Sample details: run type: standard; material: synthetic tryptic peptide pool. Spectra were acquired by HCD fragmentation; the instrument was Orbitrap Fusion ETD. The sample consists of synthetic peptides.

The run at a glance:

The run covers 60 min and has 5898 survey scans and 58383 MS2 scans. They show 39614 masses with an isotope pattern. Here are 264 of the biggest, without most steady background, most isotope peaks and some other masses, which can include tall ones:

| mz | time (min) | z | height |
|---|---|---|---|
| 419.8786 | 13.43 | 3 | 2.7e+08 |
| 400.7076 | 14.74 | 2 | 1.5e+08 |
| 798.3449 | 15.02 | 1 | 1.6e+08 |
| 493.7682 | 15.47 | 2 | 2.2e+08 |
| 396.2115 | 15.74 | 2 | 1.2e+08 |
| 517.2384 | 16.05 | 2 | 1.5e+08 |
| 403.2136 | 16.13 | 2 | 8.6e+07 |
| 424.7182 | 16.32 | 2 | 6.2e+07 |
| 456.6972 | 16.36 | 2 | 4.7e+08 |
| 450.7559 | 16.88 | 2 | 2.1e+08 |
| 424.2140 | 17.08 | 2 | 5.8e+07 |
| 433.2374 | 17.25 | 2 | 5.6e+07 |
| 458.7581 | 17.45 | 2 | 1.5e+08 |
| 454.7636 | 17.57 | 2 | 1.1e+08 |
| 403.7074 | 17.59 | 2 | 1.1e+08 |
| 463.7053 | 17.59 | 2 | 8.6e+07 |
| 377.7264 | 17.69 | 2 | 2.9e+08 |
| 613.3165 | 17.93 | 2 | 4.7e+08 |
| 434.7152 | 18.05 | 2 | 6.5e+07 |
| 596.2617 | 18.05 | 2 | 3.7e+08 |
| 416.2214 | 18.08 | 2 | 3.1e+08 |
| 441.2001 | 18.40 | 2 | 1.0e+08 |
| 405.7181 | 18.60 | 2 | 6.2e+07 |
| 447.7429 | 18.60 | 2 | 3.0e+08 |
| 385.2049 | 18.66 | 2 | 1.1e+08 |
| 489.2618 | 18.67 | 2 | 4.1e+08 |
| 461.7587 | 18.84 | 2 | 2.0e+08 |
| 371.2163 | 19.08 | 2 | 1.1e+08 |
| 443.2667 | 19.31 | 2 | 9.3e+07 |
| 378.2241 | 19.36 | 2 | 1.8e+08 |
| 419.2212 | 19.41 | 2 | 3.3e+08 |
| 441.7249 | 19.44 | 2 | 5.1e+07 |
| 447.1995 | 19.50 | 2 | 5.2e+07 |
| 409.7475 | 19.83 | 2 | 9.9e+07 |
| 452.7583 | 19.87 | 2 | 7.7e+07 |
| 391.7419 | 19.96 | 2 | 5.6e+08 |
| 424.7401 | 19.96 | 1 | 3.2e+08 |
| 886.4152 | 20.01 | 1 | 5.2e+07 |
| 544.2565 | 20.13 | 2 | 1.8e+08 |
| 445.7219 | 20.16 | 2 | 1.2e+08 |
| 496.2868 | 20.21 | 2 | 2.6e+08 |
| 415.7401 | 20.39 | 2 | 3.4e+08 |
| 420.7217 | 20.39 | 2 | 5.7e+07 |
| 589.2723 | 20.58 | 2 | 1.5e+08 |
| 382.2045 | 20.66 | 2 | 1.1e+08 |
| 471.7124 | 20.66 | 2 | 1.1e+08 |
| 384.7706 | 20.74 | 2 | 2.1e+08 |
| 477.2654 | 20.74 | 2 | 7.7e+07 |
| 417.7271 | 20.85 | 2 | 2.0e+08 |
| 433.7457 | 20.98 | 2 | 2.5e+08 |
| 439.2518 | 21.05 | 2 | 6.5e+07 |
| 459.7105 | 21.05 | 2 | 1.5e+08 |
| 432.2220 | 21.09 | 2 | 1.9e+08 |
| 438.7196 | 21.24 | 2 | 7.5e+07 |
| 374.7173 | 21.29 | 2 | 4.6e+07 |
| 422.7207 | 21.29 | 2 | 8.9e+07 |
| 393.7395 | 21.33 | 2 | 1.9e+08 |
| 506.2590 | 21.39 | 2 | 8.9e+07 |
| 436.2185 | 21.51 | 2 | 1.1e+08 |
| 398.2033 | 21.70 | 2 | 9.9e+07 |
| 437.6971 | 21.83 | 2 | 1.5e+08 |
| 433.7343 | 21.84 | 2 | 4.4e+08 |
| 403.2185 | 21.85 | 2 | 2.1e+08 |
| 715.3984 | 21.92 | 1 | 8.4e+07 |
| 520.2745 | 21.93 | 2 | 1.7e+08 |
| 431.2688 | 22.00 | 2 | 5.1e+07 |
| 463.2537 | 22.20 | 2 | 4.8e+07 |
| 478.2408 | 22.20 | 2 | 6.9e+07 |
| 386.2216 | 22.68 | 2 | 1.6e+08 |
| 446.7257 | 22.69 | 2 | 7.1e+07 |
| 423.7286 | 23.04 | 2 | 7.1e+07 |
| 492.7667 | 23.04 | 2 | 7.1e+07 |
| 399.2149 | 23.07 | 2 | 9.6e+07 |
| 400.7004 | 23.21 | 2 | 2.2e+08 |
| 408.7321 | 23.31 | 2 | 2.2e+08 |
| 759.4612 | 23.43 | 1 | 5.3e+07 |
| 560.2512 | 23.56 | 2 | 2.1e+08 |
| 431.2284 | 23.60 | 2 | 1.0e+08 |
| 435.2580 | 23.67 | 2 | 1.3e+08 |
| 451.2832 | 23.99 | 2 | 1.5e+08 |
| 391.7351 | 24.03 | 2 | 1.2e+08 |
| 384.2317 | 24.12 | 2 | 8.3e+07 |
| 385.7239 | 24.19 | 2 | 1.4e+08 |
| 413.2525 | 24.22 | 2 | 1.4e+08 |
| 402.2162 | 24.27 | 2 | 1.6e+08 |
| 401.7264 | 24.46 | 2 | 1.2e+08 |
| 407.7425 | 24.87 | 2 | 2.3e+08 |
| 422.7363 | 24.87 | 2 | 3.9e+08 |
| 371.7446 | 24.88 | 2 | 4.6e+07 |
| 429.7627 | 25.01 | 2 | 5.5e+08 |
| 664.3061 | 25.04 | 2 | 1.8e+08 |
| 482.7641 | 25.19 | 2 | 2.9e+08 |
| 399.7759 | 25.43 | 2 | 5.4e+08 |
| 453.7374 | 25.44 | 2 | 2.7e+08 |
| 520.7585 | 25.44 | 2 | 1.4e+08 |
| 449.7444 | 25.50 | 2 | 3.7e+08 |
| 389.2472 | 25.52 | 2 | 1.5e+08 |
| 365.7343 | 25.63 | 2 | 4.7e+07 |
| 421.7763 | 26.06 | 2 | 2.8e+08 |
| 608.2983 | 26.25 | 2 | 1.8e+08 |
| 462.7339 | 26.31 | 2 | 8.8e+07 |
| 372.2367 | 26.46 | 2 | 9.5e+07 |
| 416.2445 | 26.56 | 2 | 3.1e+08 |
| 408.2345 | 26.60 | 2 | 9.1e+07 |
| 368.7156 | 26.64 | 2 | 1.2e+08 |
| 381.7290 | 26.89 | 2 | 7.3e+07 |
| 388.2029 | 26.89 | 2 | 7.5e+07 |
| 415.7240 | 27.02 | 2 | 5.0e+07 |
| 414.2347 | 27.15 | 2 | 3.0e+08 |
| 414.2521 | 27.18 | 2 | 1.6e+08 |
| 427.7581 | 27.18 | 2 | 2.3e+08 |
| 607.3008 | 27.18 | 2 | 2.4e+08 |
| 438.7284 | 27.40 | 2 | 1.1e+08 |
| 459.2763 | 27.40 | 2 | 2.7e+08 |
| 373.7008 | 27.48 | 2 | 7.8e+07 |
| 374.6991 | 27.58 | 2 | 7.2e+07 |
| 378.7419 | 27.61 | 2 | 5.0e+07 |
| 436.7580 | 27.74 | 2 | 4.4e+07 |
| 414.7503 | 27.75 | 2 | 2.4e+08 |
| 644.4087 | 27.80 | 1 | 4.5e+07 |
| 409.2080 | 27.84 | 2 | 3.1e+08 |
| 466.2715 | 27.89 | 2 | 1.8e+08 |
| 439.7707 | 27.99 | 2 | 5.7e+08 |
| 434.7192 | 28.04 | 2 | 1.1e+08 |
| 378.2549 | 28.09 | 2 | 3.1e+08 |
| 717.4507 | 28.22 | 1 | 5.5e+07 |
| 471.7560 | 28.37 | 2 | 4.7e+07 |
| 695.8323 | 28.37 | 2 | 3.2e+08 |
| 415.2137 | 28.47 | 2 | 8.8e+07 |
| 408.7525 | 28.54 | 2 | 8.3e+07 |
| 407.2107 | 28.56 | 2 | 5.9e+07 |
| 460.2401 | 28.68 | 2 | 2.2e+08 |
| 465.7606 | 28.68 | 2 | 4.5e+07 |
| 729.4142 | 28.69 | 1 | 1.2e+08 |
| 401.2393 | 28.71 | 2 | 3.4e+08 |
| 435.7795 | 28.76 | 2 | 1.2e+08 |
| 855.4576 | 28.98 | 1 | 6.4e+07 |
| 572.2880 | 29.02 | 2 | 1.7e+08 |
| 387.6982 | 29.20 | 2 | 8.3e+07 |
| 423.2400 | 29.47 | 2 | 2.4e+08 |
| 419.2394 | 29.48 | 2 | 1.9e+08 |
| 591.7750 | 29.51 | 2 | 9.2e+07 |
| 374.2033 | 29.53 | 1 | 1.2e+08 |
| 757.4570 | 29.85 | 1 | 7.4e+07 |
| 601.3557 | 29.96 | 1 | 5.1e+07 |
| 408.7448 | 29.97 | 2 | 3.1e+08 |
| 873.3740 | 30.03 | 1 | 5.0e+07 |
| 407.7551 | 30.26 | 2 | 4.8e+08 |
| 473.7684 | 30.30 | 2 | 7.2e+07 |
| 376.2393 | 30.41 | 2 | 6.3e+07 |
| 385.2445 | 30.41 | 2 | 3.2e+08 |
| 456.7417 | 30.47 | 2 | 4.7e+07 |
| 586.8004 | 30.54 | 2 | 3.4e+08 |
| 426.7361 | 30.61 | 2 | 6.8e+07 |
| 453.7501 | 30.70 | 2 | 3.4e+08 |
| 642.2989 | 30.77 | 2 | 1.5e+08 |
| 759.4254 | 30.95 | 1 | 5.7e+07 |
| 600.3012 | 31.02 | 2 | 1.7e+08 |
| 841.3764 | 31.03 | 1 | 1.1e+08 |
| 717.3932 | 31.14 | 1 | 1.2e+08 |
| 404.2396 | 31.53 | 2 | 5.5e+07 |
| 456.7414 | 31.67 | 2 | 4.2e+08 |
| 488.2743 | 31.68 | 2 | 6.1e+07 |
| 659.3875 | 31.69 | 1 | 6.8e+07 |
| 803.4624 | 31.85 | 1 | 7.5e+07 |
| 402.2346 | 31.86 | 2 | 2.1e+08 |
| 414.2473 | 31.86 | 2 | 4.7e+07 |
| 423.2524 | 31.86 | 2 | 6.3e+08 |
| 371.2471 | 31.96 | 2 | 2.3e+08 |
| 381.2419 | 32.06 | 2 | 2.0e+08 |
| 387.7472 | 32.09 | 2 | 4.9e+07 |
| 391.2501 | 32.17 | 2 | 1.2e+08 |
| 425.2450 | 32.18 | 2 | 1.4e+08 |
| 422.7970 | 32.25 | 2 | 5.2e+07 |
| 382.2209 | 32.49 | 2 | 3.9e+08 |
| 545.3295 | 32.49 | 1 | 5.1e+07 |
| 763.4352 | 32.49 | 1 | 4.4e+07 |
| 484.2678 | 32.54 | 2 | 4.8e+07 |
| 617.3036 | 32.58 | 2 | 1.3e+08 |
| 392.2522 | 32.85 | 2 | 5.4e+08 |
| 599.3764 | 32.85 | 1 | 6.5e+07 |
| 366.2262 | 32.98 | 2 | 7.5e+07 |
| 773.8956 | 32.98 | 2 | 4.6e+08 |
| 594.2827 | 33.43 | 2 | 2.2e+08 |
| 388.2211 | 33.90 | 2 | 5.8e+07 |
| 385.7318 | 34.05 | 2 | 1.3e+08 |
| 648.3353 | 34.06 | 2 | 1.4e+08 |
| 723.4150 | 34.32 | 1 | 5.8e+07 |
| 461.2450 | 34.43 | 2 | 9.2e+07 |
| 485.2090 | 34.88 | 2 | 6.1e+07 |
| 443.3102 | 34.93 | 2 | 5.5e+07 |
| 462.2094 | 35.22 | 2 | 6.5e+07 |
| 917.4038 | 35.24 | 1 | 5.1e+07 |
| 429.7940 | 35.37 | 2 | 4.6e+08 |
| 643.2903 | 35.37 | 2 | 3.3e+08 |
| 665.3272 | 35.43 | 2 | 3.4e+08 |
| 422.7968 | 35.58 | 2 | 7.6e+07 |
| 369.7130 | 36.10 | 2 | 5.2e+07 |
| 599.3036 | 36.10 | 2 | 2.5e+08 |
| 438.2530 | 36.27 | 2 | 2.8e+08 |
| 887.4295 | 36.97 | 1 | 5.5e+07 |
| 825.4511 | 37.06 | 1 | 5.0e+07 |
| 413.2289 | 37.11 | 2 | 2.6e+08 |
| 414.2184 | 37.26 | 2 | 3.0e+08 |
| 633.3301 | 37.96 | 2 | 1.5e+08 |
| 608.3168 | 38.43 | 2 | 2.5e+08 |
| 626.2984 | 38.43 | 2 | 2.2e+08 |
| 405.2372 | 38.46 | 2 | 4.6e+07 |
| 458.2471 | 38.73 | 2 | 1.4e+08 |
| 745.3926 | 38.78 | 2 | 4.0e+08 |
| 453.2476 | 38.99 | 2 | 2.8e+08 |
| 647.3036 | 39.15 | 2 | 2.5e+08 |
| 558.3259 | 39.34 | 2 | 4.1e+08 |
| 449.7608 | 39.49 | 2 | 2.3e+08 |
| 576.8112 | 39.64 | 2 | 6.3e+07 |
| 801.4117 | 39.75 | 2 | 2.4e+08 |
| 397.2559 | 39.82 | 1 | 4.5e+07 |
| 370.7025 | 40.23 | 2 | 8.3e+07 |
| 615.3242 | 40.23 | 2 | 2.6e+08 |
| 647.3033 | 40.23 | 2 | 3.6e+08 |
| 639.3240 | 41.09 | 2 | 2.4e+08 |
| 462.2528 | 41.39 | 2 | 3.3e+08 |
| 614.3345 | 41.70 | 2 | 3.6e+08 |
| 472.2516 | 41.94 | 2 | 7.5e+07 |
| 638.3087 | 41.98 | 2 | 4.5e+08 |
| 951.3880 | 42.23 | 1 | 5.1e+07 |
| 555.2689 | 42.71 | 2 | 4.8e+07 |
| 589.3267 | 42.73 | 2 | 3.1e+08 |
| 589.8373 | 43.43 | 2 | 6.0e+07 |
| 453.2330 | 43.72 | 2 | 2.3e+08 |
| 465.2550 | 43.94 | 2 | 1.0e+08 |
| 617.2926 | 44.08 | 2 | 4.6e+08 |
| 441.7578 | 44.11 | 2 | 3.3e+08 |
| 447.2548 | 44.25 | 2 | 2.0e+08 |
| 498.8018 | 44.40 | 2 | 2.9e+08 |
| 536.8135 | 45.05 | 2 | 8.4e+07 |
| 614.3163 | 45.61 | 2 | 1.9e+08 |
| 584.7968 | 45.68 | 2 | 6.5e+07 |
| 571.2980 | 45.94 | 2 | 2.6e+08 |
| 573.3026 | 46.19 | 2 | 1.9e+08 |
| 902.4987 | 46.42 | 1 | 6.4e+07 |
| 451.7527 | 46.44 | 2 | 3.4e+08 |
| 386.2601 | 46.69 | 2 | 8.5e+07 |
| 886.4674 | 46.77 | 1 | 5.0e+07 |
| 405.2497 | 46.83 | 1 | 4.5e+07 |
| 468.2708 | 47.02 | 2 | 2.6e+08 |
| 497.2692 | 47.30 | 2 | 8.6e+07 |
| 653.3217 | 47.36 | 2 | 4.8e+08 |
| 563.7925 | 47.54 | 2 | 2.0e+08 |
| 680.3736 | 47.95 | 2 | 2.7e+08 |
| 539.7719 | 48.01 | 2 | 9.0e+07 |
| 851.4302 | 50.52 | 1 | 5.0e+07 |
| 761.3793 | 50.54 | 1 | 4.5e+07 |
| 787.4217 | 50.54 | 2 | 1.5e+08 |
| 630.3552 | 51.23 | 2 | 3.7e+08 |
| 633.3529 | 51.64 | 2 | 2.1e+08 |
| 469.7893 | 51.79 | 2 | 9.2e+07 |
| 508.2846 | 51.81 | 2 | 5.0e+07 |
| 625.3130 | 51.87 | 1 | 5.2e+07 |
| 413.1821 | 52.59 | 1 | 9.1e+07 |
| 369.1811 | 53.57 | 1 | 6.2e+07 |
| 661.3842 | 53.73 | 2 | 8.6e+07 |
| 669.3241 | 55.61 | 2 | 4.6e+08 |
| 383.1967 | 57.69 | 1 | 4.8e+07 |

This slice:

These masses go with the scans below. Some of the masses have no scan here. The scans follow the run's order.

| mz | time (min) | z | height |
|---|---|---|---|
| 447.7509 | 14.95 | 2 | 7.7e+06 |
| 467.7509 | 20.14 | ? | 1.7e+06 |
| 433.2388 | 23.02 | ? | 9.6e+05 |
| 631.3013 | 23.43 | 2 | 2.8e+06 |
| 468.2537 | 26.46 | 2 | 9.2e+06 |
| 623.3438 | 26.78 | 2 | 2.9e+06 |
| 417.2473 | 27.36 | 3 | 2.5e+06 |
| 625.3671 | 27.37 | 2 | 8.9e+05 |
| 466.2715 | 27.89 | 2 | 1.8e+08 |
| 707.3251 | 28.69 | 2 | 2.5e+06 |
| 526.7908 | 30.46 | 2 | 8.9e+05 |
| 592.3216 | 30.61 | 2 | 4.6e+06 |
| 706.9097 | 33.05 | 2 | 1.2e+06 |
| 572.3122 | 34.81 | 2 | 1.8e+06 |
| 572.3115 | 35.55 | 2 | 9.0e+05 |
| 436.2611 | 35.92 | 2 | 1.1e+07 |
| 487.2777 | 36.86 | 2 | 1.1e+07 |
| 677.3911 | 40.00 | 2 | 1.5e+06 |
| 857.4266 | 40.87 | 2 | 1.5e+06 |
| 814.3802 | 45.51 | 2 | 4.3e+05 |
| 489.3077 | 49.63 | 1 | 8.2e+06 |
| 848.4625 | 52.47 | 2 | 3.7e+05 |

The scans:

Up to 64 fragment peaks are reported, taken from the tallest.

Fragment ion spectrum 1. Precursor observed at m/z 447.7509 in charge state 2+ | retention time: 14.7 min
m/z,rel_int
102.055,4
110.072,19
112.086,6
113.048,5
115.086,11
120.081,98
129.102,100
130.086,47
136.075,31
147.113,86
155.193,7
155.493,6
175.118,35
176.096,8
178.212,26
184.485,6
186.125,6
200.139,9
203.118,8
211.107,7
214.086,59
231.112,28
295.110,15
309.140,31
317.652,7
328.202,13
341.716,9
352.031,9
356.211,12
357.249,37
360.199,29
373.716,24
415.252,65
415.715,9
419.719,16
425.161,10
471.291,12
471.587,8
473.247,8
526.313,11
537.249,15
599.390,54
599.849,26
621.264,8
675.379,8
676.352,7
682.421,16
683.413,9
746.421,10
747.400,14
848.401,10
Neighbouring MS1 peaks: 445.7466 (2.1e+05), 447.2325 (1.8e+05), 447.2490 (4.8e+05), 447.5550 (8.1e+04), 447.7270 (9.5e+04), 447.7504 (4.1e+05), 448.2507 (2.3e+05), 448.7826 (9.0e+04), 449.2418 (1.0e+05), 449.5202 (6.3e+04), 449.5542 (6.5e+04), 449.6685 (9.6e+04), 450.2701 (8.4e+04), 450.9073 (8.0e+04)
Annotated peaks: [(147.113, "y1 +K"), (357.249, "y3 +PI"), (471.291, "y4 +N"), (599.390, "y5 +K"), (746.421, "y6 +M(+15.99)"), (373.716, "y6^2+"), (295.110, "b2 +FM(+15.99)"), (537.249, "b4 +KN"), (317.652, "b5^2+ +P"), (129.102, "y1-18"), (130.086, "y1-17"), (682.421, "y6-64"), (341.716, "y6-64^2+"), (231.112, "b2-64"), (473.247, "b4-64"), (309.140, "b5-17^2+"), (415.252, "p-64^2+"), (120.081, "Imm-F")]
Shortlist:
1) FM(+15.99)KNPIK as its M+1 isotope [confident]

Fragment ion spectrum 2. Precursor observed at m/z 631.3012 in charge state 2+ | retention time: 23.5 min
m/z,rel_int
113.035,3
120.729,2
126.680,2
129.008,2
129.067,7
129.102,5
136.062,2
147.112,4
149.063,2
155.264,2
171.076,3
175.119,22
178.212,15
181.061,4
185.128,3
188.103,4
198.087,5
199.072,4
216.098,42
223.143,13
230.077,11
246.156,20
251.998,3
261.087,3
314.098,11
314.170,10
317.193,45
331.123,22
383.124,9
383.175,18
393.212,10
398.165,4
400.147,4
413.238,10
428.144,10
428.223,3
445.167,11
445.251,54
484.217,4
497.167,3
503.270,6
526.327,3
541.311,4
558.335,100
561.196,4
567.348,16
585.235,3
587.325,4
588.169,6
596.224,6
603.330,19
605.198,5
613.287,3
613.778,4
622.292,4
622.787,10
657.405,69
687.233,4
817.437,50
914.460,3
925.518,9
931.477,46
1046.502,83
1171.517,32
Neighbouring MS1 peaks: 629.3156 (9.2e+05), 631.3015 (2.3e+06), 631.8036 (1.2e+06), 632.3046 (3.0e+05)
Annotated peaks: [(175.119, "y1 +R"), (246.156, "y2 +A"), (317.193, "y3 +A"), (445.251, "y4 +Q"), (558.335, "y5 +L"), (657.405, "y6 +V"), (817.437, "y7 +C(+57.02)"), (931.477, "y8 +N"), (1046.502, "y9 +D"), (216.098, "b2 +TN"), (331.123, "b3 +D"), (445.167, "b4 +N"), (605.198, "b5 +C(+57.02)"), (428.223, "y4-17"), (541.311, "y5-17"), (198.087, "b2-18"), (199.072, "b2-17"), (314.098, "b3-17"), (428.144, "b4-17"), (588.169, "b5-17"), (687.233, "b6-17"), (188.103, "a2"), (622.292, "p-18^2+"), (622.787, "p-17^2+"), (230.077, "int. ND")]
Shortlist:
1) TNDNC(+57.02)VLQAAR [confident]

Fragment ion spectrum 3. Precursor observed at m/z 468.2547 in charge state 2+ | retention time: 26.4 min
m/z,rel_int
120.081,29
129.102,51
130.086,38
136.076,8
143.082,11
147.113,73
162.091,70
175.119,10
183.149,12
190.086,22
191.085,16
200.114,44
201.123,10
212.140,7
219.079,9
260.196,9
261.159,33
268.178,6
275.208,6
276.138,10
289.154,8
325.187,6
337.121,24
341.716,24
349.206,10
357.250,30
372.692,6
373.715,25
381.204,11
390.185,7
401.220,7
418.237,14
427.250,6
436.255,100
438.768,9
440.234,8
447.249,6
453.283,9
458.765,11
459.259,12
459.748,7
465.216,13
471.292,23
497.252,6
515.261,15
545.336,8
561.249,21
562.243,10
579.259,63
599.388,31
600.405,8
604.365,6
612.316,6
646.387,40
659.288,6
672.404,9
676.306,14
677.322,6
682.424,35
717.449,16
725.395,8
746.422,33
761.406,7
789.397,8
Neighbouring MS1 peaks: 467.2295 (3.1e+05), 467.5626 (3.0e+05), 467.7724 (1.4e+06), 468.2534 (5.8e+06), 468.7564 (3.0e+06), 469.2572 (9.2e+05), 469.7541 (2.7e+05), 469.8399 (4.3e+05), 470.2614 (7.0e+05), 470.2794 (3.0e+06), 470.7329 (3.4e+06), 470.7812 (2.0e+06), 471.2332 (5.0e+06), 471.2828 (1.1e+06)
Annotated peaks: [(147.113, "y1 +K"), (260.196, "y2 +I"), (357.250, "y3 +P"), (471.292, "y4 +N"), (599.388, "y5 +K"), (746.422, "y6 +M(+15.99)"), (373.715, "y6^2+"), (190.086, "b1 +(+42.01)-F"), (337.121, "b2 +M(+15.99)"), (465.216, "b3 +K"), (579.259, "b4 +N"), (676.306, "b5 +P"), (789.397, "b6 +I"), (129.102, "y1-18"), (130.086, "y1-17"), (453.283, "y4-18"), (682.424, "y6-64"), (341.716, "y6-64^2+"), (401.220, "b3-64"), (515.261, "b4-64"), (561.249, "b4-18"), (612.316, "b5-64"), (659.288, "b5-17"), (725.395, "b6-64"), (162.091, "a1"), (761.406, "a6"), (436.255, "p-64^2+"), (276.138, "int. M(+15.99)K"), (325.187, "int. NPI"), (120.081, "Imm-F")]
Shortlist:
1) (+42.01)-FM(+15.99)KNPIK [fairly confident]

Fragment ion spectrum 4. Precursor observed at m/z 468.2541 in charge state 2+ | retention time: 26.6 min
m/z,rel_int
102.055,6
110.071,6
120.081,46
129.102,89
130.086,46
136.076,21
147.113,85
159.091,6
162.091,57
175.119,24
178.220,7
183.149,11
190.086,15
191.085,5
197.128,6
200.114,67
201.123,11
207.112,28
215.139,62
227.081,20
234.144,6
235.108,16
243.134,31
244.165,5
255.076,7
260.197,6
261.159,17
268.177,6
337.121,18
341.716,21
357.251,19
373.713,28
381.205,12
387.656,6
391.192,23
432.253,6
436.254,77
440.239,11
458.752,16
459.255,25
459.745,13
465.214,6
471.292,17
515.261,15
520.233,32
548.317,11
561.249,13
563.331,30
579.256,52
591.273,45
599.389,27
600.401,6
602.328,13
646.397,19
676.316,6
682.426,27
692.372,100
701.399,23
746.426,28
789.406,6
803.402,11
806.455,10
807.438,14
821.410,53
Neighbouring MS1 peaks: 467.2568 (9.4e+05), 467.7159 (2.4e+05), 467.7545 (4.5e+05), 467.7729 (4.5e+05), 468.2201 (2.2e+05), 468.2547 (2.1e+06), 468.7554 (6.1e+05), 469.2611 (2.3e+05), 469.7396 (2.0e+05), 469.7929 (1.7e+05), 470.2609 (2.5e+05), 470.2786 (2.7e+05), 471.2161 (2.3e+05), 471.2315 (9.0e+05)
Same precursor as scan 3 and at about the same time. The peaks in common include that scan's b6, y1, y2, y3, y4, y5, y6 and y6^2+.
Annotated peaks: [(147.113, "y1 +K"), (260.197, "y2 +I"), (357.251, "y3 +P"), (471.292, "y4 +N"), (599.389, "y5 +K"), (746.426, "y6 +M(+15.99)"), (373.713, "y6^2+"), (190.086, "b1 +(+42.01)-F"), (337.121, "b2 +M(+15.99)"), (465.214, "b3 +K"), (579.256, "b4 +N"), (676.316, "b5 +P"), (789.406, "b6 +I"), (129.102, "y1-18"), (130.086, "y1-17"), (682.426, "y6-64"), (341.716, "y6-64^2+"), (515.261, "b4-64"), (561.249, "b4-18"), (162.091, "a1"), (436.254, "p-64^2+"), (459.255, "p-18^2+"), (459.745, "p-17^2+"), (120.081, "Imm-F")]
Shortlist:
1) (+42.01)-FM(+15.99)KNPIK [fairly confident]

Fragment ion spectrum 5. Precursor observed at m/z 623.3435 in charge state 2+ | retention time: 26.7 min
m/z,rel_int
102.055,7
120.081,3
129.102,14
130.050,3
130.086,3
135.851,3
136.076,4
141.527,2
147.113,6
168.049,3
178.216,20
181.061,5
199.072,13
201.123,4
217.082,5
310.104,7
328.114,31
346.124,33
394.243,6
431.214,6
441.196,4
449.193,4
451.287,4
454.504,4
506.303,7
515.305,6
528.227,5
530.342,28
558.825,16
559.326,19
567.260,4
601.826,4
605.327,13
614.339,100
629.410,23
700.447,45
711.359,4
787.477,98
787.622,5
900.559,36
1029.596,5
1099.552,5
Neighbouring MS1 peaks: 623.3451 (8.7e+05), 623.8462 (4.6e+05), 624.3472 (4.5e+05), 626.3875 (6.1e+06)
Annotated peaks: [(147.113, "y1 +K"), (530.342, "y4 +NRL"), (629.410, "y5 +V"), (700.447, "y6 +A"), (787.477, "y7 +S"), (394.243, "y7^2+"), (900.559, "y8 +L"), (1029.596, "y9 +E"), (515.305, "y9^2+"), (558.825, "y10^2+ +S"), (217.082, "b2 +ES"), (346.124, "b3 +E"), (129.102, "y1-18"), (130.086, "y1-17"), (506.303, "y9-18^2+"), (199.072, "b2-18"), (328.114, "b3-18"), (441.196, "b4-18"), (528.227, "b5-18"), (102.055, "a1"), (614.339, "p-18^2+"), (201.123, "int. LS"), (559.326, "y10^2+ M+1")]
Shortlist:
1) ESELSAVNRLK [confident]

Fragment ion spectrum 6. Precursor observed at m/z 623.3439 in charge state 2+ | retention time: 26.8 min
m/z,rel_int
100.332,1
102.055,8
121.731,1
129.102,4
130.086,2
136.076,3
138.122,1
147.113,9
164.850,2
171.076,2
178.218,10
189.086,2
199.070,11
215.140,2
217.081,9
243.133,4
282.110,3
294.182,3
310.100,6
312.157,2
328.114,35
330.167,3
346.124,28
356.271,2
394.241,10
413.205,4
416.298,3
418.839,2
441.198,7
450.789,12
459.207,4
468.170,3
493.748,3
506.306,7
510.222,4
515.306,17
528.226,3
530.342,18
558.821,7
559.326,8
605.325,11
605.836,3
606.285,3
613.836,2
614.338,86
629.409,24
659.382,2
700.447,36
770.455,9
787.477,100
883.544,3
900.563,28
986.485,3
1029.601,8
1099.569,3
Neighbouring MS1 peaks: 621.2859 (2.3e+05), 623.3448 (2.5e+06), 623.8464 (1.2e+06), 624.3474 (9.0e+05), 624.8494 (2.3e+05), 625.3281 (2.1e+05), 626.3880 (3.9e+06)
The same precursor as scan 5 and at about the same time. Shared peaks include that scan's y5, y6, y7, y7^2+, y8, y9, y9^2+ and y10^2+.
Annotated peaks: [(147.113, "y1 +K"), (416.298, "y3 +RL"), (530.342, "y4 +N"), (629.409, "y5 +V"), (700.447, "y6 +A"), (787.477, "y7 +S"), (394.241, "y7^2+"), (900.563, "y8 +L"), (450.789, "y8^2+"), (1029.601, "y9 +E"), (515.306, "y9^2+"), (558.821, "y10^2+ +S"), (217.081, "b2 +ES"), (346.124, "b3 +E"), (459.207, "b4 +L"), (986.485, "b9"), (493.748, "b9^2+"), (1099.569, "b10 +L"), (129.102, "y1-18"), (130.086, "y1-17"), (770.455, "y7-17"), (883.544, "y8-17"), (506.306, "y9-18^2+"), (199.070, "b2-18"), (328.114, "b3-18"), (441.198, "b4-18"), (528.226, "b5-18"), (102.055, "a1"), (189.086, "a2"), (614.338, "p-18^2+"), (215.140, "int. EL-28"), (243.133, "int. EL"), (312.157, "int. SEL-18"), (330.167, "int. SEL"), (559.326, "y10^2+ M+1")]
Shortlist:
1) ESELSAVNRLK [confident]

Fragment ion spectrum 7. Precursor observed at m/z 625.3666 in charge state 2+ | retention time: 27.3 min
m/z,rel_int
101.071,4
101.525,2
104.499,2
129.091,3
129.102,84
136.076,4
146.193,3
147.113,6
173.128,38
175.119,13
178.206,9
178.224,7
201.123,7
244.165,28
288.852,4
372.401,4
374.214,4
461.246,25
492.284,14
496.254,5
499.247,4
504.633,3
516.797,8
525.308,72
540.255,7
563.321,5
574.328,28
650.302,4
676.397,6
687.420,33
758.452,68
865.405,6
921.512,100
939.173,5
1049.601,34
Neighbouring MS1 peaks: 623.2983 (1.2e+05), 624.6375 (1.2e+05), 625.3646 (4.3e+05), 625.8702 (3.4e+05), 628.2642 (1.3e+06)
Annotated peaks: [(175.119, "y1 +R"), (374.214, "y3 +AQ"), (461.246, "y4 +S"), (574.328, "y5 +I"), (687.420, "y6 +L"), (758.452, "y7 +A"), (921.512, "y8 +Y"), (1049.601, "y9 +K"), (525.308, "y9^2+"), (201.123, "b2 +TV"), (492.284, "b4 +KY"), (563.321, "b5 +A"), (676.397, "b6 +L"), (516.797, "y9-17^2+"), (173.128, "a2"), (101.071, "Imm-Q"), (136.076, "Imm-Y")]
Shortlist:
1) TVKYALISAQR [confident]

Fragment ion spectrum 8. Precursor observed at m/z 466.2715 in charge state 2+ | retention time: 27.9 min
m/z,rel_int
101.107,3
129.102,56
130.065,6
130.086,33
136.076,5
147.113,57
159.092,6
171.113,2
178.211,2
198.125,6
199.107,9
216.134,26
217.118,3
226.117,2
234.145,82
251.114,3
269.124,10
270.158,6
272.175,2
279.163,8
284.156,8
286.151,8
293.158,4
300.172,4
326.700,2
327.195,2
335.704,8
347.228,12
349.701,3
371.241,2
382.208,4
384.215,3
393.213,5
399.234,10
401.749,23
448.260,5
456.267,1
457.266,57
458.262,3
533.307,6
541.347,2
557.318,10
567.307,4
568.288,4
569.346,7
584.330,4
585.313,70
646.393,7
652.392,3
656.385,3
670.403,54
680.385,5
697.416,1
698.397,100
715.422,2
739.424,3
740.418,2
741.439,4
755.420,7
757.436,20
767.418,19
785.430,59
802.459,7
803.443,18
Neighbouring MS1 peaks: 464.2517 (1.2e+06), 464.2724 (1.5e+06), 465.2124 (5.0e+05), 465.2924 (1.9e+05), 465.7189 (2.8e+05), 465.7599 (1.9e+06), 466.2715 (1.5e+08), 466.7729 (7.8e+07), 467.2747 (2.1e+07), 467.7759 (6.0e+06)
Annotated peaks: [(147.113, "y1 +K"), (234.145, "y2 +S"), (347.228, "y3 +L"), (533.307, "y4 +W"), (646.393, "y5 +L"), (401.749, "y6^2+ +R"), (286.151, "b2 +ER"), (399.234, "b3 +L"), (585.313, "b4 +W"), (293.158, "b4^2+"), (698.397, "b5 +L"), (349.701, "b5^2+"), (785.430, "b6 +S"), (129.102, "y1-18"), (130.086, "y1-17"), (216.134, "y2-18"), (217.118, "y2-17"), (269.124, "b2-17"), (382.208, "b3-17"), (567.307, "b4-18"), (568.288, "b4-17"), (284.156, "b4-18^2+"), (680.385, "b5-18"), (767.418, "b6-18"), (384.215, "b6-18^2+"), (371.241, "a3"), (557.318, "a4"), (670.403, "a5"), (757.436, "a6"), (457.266, "p-18^2+"), (272.175, "int. LW-28"), (300.172, "int. LW"), (101.107, "Imm-K"), (159.092, "Imm-W")]
Shortlist:
1) ERLWLSK [fairly confident]

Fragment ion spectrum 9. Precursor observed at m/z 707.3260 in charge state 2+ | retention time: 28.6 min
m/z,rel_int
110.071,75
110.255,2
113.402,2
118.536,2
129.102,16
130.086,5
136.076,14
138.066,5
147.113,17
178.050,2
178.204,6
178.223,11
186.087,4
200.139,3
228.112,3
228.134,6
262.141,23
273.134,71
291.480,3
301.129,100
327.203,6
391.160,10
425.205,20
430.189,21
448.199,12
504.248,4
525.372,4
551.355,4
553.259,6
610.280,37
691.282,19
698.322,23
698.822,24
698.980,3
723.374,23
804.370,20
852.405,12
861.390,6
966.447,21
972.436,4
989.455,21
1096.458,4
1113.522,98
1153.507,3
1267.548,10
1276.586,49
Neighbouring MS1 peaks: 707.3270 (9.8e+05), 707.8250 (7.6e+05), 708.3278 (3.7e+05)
Annotated peaks: [(147.113, "y1 +K"), (262.141, "y2 +D"), (425.205, "y3 +Y"), (553.259, "y4 +Q"), (610.280, "y5 +G"), (723.374, "y6 +I"), (852.405, "y7 +E"), (966.447, "y8 +N"), (1113.522, "y9 +F"), (1276.586, "y10 +Y"), (301.129, "b2 +HY"), (448.199, "b3 +F"), (691.282, "b5 +NE"), (804.370, "b6 +I"), (861.390, "b7 +G"), (989.455, "b8 +Q"), (1267.548, "b10 +YD"), (129.102, "y1-18"), (130.086, "y1-17"), (430.189, "b3-18"), (972.436, "b8-17"), (273.134, "a2"), (698.322, "p-18^2+"), (698.822, "p-17^2+"), (186.087, "int. GQ"), (391.160, "int. FNE"), (504.248, "int. FNEI"), (110.071, "Imm-H"), (136.076, "Imm-Y")]
Shortlist:
1) HYFNEIGQYDK [confident]

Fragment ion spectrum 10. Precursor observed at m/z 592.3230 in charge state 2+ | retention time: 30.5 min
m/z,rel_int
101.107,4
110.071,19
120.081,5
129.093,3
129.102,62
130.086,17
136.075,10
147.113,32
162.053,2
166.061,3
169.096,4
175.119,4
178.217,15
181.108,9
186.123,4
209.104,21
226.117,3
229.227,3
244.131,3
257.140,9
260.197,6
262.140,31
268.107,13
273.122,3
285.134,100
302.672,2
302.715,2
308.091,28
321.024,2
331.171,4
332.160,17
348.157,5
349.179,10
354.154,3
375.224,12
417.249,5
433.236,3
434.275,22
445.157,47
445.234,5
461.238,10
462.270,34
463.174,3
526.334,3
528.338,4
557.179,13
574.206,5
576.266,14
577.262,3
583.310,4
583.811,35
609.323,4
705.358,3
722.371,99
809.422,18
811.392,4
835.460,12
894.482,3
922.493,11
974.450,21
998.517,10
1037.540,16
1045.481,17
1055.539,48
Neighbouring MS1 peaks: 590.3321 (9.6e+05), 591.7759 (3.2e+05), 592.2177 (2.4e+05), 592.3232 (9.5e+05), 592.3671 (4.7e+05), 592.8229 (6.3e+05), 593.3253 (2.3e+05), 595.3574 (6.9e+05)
Annotated peaks: [(147.113, "y1 +K"), (262.140, "y2 +D"), (375.224, "y3 +L"), (722.371, "y6 +PSY"), (835.460, "y7 +I"), (998.517, "y8 +Y"), (1055.539, "y9 +G"), (186.123, "b2 +KG"), (462.270, "b4 +YI"), (809.422, "b7 +PSY"), (922.493, "b8 +L"), (1037.540, "b9 +D"), (129.102, "y1-18"), (130.086, "y1-17"), (244.131, "y2-18"), (169.096, "b2-17"), (331.171, "b3-18"), (332.160, "b3-17"), (101.107, "a1"), (434.275, "a4"), (583.310, "p-18^2+"), (583.811, "p-17^2+"), (348.157, "int. PSY"), (461.238, "int. YIPS"), (576.266, "int. PSYLD"), (136.075, "Imm-Y")]
Shortlist:
1) KGYIPSYLDK [confident]

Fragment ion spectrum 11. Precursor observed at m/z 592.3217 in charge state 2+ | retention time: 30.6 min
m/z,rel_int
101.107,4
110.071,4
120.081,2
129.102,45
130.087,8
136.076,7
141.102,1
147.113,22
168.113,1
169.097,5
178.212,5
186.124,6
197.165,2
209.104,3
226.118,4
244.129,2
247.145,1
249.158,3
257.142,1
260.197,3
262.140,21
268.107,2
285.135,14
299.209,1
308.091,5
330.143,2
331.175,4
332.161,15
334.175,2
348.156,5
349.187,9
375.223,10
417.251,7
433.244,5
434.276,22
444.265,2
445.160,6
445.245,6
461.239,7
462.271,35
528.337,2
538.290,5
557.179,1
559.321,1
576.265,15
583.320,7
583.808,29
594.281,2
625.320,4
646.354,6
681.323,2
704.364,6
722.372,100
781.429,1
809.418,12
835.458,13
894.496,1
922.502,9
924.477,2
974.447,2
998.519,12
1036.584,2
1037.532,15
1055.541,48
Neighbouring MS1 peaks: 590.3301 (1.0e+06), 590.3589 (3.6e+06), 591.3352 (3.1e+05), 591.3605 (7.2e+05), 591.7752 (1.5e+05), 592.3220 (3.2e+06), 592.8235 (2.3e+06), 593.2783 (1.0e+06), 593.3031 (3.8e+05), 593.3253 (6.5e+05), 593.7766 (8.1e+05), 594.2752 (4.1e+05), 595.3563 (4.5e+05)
Same precursor as scan 10 and at about the same time. Shared peaks include scan 10's b9, y1, y2, y3, y6, y7, y8 and y9.
Annotated peaks: [(147.113, "y1 +K"), (262.140, "y2 +D"), (375.223, "y3 +L"), (538.290, "y4 +Y"), (625.320, "y5 +S"), (722.372, "y6 +P"), (835.458, "y7 +I"), (998.519, "y8 +Y"), (1055.541, "y9 +G"), (186.124, "b2 +KG"), (349.187, "b3 +Y"), (462.271, "b4 +I"), (559.321, "b5 +P"), (646.354, "b6 +S"), (809.418, "b7 +Y"), (922.502, "b8 +L"), (1037.532, "b9 +D"), (129.102, "y1-18"), (130.087, "y1-17"), (244.129, "y2-18"), (704.364, "y6-18"), (168.113, "b2-18"), (169.097, "b2-17"), (331.175, "b3-18"), (332.161, "b3-17"), (444.265, "b4-18"), (445.245, "b4-17"), (101.107, "a1"), (434.276, "a4"), (781.429, "a7"), (583.320, "p-18^2+"), (583.808, "p-17^2+"), (330.143, "int. PSY-18"), (334.175, "int. GYI"), (348.156, "int. PSY"), (461.239, "int. YIPS"), (576.265, "int. PSYLD"), (136.076, "Imm-Y")]
Shortlist:
1) KGYIPSYLDK [confident]

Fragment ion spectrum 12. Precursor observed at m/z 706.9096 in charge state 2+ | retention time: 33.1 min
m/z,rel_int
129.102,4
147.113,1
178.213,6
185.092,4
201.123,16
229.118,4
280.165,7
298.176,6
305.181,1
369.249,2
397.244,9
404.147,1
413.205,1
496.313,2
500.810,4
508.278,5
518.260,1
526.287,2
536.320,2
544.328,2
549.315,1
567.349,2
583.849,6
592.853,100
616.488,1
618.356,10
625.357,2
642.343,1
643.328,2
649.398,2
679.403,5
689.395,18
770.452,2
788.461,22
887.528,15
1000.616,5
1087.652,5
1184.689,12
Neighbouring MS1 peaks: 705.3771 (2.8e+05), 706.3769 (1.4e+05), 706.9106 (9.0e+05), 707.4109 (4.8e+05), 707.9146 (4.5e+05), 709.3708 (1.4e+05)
Annotated peaks: [(147.113, "y1 +K"), (305.181, "y3 +GT"), (618.356, "y6 +GQK"), (689.395, "y7 +A"), (788.461, "y8 +V"), (887.528, "y9 +V"), (1000.616, "y10 +L"), (500.810, "y10^2+"), (1087.652, "y11 +S"), (544.328, "y11^2+"), (1184.689, "y12 +P"), (592.853, "y12^2+"), (649.398, "y13^2+ +I"), (229.118, "b2 +DI"), (413.205, "b4 +PS"), (526.287, "b5 +L"), (625.357, "b6 +V"), (129.102, "y1-18"), (770.452, "y8-18"), (583.849, "y12-18^2+"), (508.278, "b5-18"), (201.123, "a2"), (298.176, "a3"), (185.092, "int. PS"), (397.244, "int. PSLV"), (496.313, "int. PSLVV"), (567.349, "int. PSLVVA")]
Shortlist:
1) DIPSLVVAGQKGTK [confident]

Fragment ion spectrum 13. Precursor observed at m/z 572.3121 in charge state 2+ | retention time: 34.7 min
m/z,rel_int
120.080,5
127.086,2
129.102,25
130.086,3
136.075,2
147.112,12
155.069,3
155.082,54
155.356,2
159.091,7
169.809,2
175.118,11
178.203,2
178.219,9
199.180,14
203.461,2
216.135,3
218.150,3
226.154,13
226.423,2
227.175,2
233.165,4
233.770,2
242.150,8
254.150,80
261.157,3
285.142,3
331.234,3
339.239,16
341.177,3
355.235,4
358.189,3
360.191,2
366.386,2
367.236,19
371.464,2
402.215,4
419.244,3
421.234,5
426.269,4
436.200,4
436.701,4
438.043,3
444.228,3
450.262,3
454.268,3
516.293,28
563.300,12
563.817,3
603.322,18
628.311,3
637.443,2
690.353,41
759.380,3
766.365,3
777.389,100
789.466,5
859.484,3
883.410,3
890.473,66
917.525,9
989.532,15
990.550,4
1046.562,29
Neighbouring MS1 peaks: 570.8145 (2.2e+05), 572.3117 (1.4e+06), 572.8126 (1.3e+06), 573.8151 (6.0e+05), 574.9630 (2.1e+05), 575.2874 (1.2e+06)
Annotated peaks: [(175.118, "y1 +R"), (419.244, "y3 +PF"), (516.293, "y4 +P"), (603.322, "y5 +S"), (690.353, "y6 +S"), (777.389, "y7 +S"), (890.473, "y8 +L"), (989.532, "y9 +V"), (1046.562, "y10 +G"), (155.082, "b2 +PG"), (254.150, "b3 +V"), (367.236, "b4 +L"), (454.268, "b5 +S"), (402.215, "y3-17"), (759.380, "y7-18"), (127.086, "a2"), (226.154, "a3"), (339.239, "a4"), (426.269, "a5"), (563.300, "p-18^2+"), (120.080, "Imm-F")]
Shortlist:
1) PGVLSSSPPFR [confident]

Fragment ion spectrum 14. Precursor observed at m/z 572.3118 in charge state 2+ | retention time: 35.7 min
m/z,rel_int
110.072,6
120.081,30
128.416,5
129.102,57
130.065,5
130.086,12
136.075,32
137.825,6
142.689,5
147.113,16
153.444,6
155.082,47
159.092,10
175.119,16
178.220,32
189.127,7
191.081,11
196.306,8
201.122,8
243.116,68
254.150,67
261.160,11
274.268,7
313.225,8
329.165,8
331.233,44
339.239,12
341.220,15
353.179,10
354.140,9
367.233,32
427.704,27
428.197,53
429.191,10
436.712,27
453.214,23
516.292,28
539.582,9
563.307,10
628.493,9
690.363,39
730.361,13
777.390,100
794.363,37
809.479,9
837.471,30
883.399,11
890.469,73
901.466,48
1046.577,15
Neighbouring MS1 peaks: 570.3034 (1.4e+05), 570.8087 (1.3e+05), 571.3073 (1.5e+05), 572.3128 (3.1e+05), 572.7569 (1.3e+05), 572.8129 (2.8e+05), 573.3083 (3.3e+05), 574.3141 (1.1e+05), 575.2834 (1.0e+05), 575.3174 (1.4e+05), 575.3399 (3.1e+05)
The same precursor as scan 13. Recurring here: scan 13's b2, b3, b4, y1, y4, y6, y7 and y8.
Annotated peaks: [(175.119, "y1 +R"), (516.292, "y4 +PPF"), (690.363, "y6 +SS"), (777.390, "y7 +S"), (890.469, "y8 +L"), (155.082, "b2 +PG"), (254.150, "b3 +V"), (367.233, "b4 +L"), (339.239, "a4"), (563.307, "p-18^2+"), (120.081, "Imm-F")]
Shortlist:
1) PGVLSSSPPFR [confident]

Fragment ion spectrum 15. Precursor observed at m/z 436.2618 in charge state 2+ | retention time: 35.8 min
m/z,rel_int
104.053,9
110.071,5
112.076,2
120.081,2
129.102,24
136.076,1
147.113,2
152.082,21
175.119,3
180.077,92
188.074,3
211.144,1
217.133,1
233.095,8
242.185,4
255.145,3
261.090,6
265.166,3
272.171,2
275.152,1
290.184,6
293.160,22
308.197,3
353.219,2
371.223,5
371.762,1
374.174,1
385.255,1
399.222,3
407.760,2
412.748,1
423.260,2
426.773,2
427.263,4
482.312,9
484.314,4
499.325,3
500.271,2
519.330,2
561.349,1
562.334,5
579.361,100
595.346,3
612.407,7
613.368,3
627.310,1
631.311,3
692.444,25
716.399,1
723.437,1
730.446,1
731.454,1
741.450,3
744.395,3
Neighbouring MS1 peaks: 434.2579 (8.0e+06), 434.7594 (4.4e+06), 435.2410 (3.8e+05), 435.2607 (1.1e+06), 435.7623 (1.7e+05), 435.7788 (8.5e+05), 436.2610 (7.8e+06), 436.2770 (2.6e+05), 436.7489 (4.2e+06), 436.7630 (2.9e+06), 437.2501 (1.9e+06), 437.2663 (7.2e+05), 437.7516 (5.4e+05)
Annotated peaks: [(175.119, "y1 +R"), (272.171, "y2 +P"), (385.255, "y3 +L"), (482.312, "y4 +P"), (579.361, "y5 +P"), (290.184, "y5^2+"), (692.444, "y6 +L"), (180.077, "b1 +(+42.01)-H"), (293.160, "b2 +L"), (255.145, "y2-17"), (562.334, "y5-17"), (275.152, "b2-18"), (152.082, "a1"), (265.166, "a2"), (211.144, "int. LP"), (308.197, "int. LPP"), (110.071, "Imm-H")]
Shortlist:
1) (+42.01)-HLPPLPR [fairly confident]

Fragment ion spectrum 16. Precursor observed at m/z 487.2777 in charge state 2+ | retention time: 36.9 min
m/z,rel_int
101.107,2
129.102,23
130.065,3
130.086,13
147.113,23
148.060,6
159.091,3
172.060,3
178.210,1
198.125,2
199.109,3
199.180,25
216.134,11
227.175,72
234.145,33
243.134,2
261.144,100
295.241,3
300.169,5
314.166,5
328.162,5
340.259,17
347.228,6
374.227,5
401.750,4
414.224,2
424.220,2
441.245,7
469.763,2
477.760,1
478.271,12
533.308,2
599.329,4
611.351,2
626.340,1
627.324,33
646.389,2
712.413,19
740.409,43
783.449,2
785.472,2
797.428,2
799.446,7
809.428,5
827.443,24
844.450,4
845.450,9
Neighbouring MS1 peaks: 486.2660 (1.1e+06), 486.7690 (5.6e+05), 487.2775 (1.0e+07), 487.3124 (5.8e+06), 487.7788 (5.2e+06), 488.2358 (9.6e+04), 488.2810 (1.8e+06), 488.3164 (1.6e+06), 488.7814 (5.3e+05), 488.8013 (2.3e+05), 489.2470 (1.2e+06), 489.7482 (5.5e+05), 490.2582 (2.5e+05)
Compared with scan 8, the neutral mass is about 42.01 Da heavier. Recurring here: that scan's y1, y2, y3, y4, y5 and y6^2+. Moved by the same mass, divided by the ion's charge: scan 8's b2 to 328.162, b3 to 441.245, b4 to 627.324, b4^2+ to 314.166, b5 to 740.409.
Annotated peaks: [(147.113, "y1 +K"), (234.145, "y2 +S"), (347.228, "y3 +L"), (533.308, "y4 +W"), (646.389, "y5 +L"), (401.750, "y6^2+ +R"), (172.060, "b1 +(+42.01)-E"), (328.162, "b2 +R"), (441.245, "b3 +L"), (627.324, "b4 +W"), (314.166, "b4^2+"), (740.409, "b5 +L"), (827.443, "b6 +S"), (414.224, "b6^2+"), (129.102, "y1-18"), (130.086, "y1-17"), (216.134, "y2-18"), (785.472, "y6-17"), (424.220, "b3-17"), (809.428, "b6-18"), (300.169, "a2"), (599.329, "a4"), (712.413, "a5"), (799.446, "a6"), (478.271, "p-18^2+"), (101.107, "Imm-K"), (159.091, "Imm-W")]
Shortlist:
1) (+42.01)-ERLWLSK [leaning]

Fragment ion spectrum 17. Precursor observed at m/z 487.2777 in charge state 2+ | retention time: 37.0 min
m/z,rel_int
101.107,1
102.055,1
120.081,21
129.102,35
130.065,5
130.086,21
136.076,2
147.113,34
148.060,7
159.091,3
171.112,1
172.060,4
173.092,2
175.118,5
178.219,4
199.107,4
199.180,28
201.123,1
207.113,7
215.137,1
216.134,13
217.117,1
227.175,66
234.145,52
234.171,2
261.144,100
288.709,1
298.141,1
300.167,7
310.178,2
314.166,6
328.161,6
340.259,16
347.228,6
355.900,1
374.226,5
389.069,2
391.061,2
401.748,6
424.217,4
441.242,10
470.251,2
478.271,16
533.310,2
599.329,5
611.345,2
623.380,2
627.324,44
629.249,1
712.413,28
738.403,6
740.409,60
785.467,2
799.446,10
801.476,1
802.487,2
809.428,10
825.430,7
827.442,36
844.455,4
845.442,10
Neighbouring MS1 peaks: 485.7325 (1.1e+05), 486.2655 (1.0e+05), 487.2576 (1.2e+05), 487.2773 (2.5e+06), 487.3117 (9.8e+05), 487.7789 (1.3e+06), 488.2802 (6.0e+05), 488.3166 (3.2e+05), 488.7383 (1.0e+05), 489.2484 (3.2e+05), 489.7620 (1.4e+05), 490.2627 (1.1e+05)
Relative to scan 8, the neutral mass is about 42.01 Da heavier. Recurring here: that scan's y1, y2, y3, y4 and y6^2+. Shifted by that mass, divided by the ion's charge: scan 8's b2 to 328.161, b3 to 441.242, b4 to 627.324, b4^2+ to 314.166, b5 to 740.409.
Annotated peaks: [(147.113, "y1 +K"), (234.145, "y2 +S"), (347.228, "y3 +L"), (533.310, "y4 +W"), (802.487, "y6 +RL"), (401.748, "y6^2+"), (172.060, "b1 +(+42.01)-E"), (328.161, "b2 +R"), (441.242, "b3 +L"), (627.324, "b4 +W"), (314.166, "b4^2+"), (740.409, "b5 +L"), (827.442, "b6 +S"), (129.102, "y1-18"), (130.086, "y1-17"), (216.134, "y2-18"), (217.117, "y2-17"), (785.467, "y6-17"), (424.217, "b3-17"), (809.428, "b6-18"), (300.167, "a2"), (599.329, "a4"), (712.413, "a5"), (799.446, "a6"), (478.271, "p-18^2+"), (201.123, "int. LS"), (101.107, "Imm-K"), (102.055, "Imm-E"), (159.091, "Imm-W")]
Shortlist:
1) (+42.01)-ERLWLSK [leaning]

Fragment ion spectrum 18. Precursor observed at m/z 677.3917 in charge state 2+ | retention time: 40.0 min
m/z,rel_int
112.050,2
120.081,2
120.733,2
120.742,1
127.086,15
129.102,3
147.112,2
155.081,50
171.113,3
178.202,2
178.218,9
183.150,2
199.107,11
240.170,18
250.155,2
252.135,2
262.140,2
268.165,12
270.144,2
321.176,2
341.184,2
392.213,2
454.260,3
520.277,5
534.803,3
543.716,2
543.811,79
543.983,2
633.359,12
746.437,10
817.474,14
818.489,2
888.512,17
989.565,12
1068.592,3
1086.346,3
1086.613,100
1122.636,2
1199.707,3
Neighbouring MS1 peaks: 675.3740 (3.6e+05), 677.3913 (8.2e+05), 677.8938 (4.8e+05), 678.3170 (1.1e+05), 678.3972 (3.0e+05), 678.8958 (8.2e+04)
Annotated peaks: [(147.112, "y1 +K"), (321.176, "y3 +SS"), (392.213, "y4 +A"), (520.277, "y5 +Q"), (633.359, "y6 +L"), (746.437, "y7 +L"), (817.474, "y8 +A"), (888.512, "y9 +A"), (989.565, "y10 +T"), (1086.613, "y11 +P"), (543.811, "y11^2+"), (1199.707, "y12 +I"), (155.081, "b2 +GP"), (268.165, "b3 +I"), (129.102, "y1-18"), (534.803, "y11-18^2+"), (250.155, "b3-18"), (127.086, "a2"), (240.170, "a3"), (171.113, "int. PT-28"), (199.107, "int. PT"), (252.135, "int. PTA-18"), (270.144, "int. PTA"), (341.184, "int. PTAA")]
Shortlist:
1) GPIPTAALLQASSK [confident]

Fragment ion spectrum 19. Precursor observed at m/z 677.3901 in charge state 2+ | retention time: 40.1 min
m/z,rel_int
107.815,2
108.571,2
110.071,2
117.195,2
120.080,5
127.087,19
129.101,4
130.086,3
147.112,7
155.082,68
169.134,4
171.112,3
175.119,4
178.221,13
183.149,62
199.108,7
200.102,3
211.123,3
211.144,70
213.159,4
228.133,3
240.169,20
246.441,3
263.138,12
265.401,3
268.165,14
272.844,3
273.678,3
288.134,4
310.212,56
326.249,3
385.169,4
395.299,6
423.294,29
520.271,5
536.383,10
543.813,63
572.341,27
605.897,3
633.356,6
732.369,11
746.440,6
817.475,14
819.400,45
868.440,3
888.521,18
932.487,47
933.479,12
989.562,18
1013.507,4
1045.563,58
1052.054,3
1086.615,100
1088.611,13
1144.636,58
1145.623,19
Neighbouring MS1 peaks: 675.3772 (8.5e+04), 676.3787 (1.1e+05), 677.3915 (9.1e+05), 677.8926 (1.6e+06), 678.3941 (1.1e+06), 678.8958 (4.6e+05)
The same precursor as scan 18 and at about the same time. The peaks in common include that scan's y5, y6, y7, y8, y9, y10, y11 and y11^2+.
Annotated peaks: [(147.112, "y1 +K"), (520.271, "y5"), (633.356, "y6 +L"), (746.440, "y7 +L"), (817.475, "y8 +A"), (888.521, "y9 +A"), (989.562, "y10 +T"), (1086.615, "y11 +P"), (543.813, "y11^2+"), (155.082, "b2 +GP"), (268.165, "b3 +I"), (129.101, "y1-18"), (130.086, "y1-17"), (127.087, "a2"), (240.169, "a3")]
Shortlist:
1) GPIPTAALLQASSK [confident]

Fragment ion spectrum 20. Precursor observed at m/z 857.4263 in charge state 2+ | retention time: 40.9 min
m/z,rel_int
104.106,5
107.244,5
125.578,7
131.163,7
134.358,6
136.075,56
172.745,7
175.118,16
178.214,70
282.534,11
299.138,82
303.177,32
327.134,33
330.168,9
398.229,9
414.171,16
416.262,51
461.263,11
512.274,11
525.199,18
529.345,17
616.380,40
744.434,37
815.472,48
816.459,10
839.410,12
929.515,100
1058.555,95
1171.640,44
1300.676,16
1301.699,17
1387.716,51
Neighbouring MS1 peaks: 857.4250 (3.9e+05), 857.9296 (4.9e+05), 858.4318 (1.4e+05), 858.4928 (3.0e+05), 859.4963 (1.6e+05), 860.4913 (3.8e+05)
Annotated peaks: [(175.118, "y1 +R"), (303.177, "y2 +Q"), (416.262, "y3 +L"), (529.345, "y4 +I"), (616.380, "y5 +S"), (744.434, "y6 +Q"), (815.472, "y7 +A"), (929.515, "y8 +N"), (1058.555, "y9 +E"), (1171.640, "y10 +L"), (1300.676, "y11 +E"), (1387.716, "y12 +S"), (327.134, "b2 +YY"), (525.199, "b4-18"), (299.138, "a2"), (330.168, "int. SEL"), (136.075, "Imm-Y")]
Shortlist:
1) YYSELENAQSILQR [confident]

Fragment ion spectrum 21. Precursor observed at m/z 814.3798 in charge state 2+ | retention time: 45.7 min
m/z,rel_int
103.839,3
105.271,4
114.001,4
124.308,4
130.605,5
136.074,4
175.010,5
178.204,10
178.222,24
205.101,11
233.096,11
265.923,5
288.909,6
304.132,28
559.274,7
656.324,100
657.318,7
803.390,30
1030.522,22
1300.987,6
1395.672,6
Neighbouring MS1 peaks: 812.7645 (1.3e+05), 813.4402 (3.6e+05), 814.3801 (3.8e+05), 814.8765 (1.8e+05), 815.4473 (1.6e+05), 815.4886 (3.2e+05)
Annotated peaks: [(559.274, "y5"), (656.324, "y6 +P"), (803.390, "y7 +F"), (1030.522, "y9 +NL"), (1395.672, "y12 +AMY"), (233.096, "b2 +TM"), (304.132, "b3 +A"), (205.101, "a2"), (136.074, "Imm-Y")]
Shortlist:
1) TMAMYNLFPPDAEK [fairly confident]

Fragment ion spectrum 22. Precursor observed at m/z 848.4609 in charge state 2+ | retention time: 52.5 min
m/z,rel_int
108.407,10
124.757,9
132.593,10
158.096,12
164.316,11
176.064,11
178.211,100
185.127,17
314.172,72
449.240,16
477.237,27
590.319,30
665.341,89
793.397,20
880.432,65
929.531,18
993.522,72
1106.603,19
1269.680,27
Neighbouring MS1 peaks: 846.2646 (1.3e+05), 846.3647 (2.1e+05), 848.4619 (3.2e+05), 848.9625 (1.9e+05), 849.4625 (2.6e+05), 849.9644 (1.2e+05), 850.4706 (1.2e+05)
Annotated peaks: [(665.341, "y5"), (793.397, "y6 +Q"), (880.432, "y7 +S"), (993.522, "y8 +L"), (1106.603, "y9 +I"), (1269.680, "y10 +Y"), (185.127, "b2 +IA"), (314.172, "b3 +E"), (590.319, "b5 +IY"), (477.237, "int. AEIY")]
Shortlist:
1) IAEIYILSQPFM(+15.99)VR [confident]

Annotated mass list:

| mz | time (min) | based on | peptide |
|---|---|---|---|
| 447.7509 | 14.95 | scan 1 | FM(+15.99)KNPIK as its M+1 isotope |
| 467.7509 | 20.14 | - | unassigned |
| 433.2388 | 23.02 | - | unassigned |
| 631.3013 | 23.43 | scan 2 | TNDNC(+57.02)VLQAAR |
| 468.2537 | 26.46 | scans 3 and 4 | (+42.01)-FM(+15.99)KNPIK |
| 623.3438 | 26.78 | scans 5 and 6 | ESELSAVNRLK |
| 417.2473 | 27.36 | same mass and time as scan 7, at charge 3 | TVKYALISAQR |
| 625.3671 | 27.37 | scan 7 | TVKYALISAQR |
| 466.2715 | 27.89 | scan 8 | ERLWLSK |
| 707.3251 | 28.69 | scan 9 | HYFNEIGQYDK |
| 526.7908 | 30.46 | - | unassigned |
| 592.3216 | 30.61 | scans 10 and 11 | KGYIPSYLDK |
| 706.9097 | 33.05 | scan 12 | DIPSLVVAGQKGTK |
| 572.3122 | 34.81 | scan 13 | PGVLSSSPPFR |
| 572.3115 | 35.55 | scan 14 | PGVLSSSPPFR |
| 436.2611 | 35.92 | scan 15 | (+42.01)-HLPPLPR |
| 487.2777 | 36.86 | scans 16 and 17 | (+42.01)-ERLWLSK (uncertain) |
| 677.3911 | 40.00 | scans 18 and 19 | GPIPTAALLQASSK |
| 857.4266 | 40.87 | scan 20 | YYSELENAQSILQR |
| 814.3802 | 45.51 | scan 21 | TMAMYNLFPPDAEK |
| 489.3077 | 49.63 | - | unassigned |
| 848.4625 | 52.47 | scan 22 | IAEIYILSQPFM(+15.99)VR |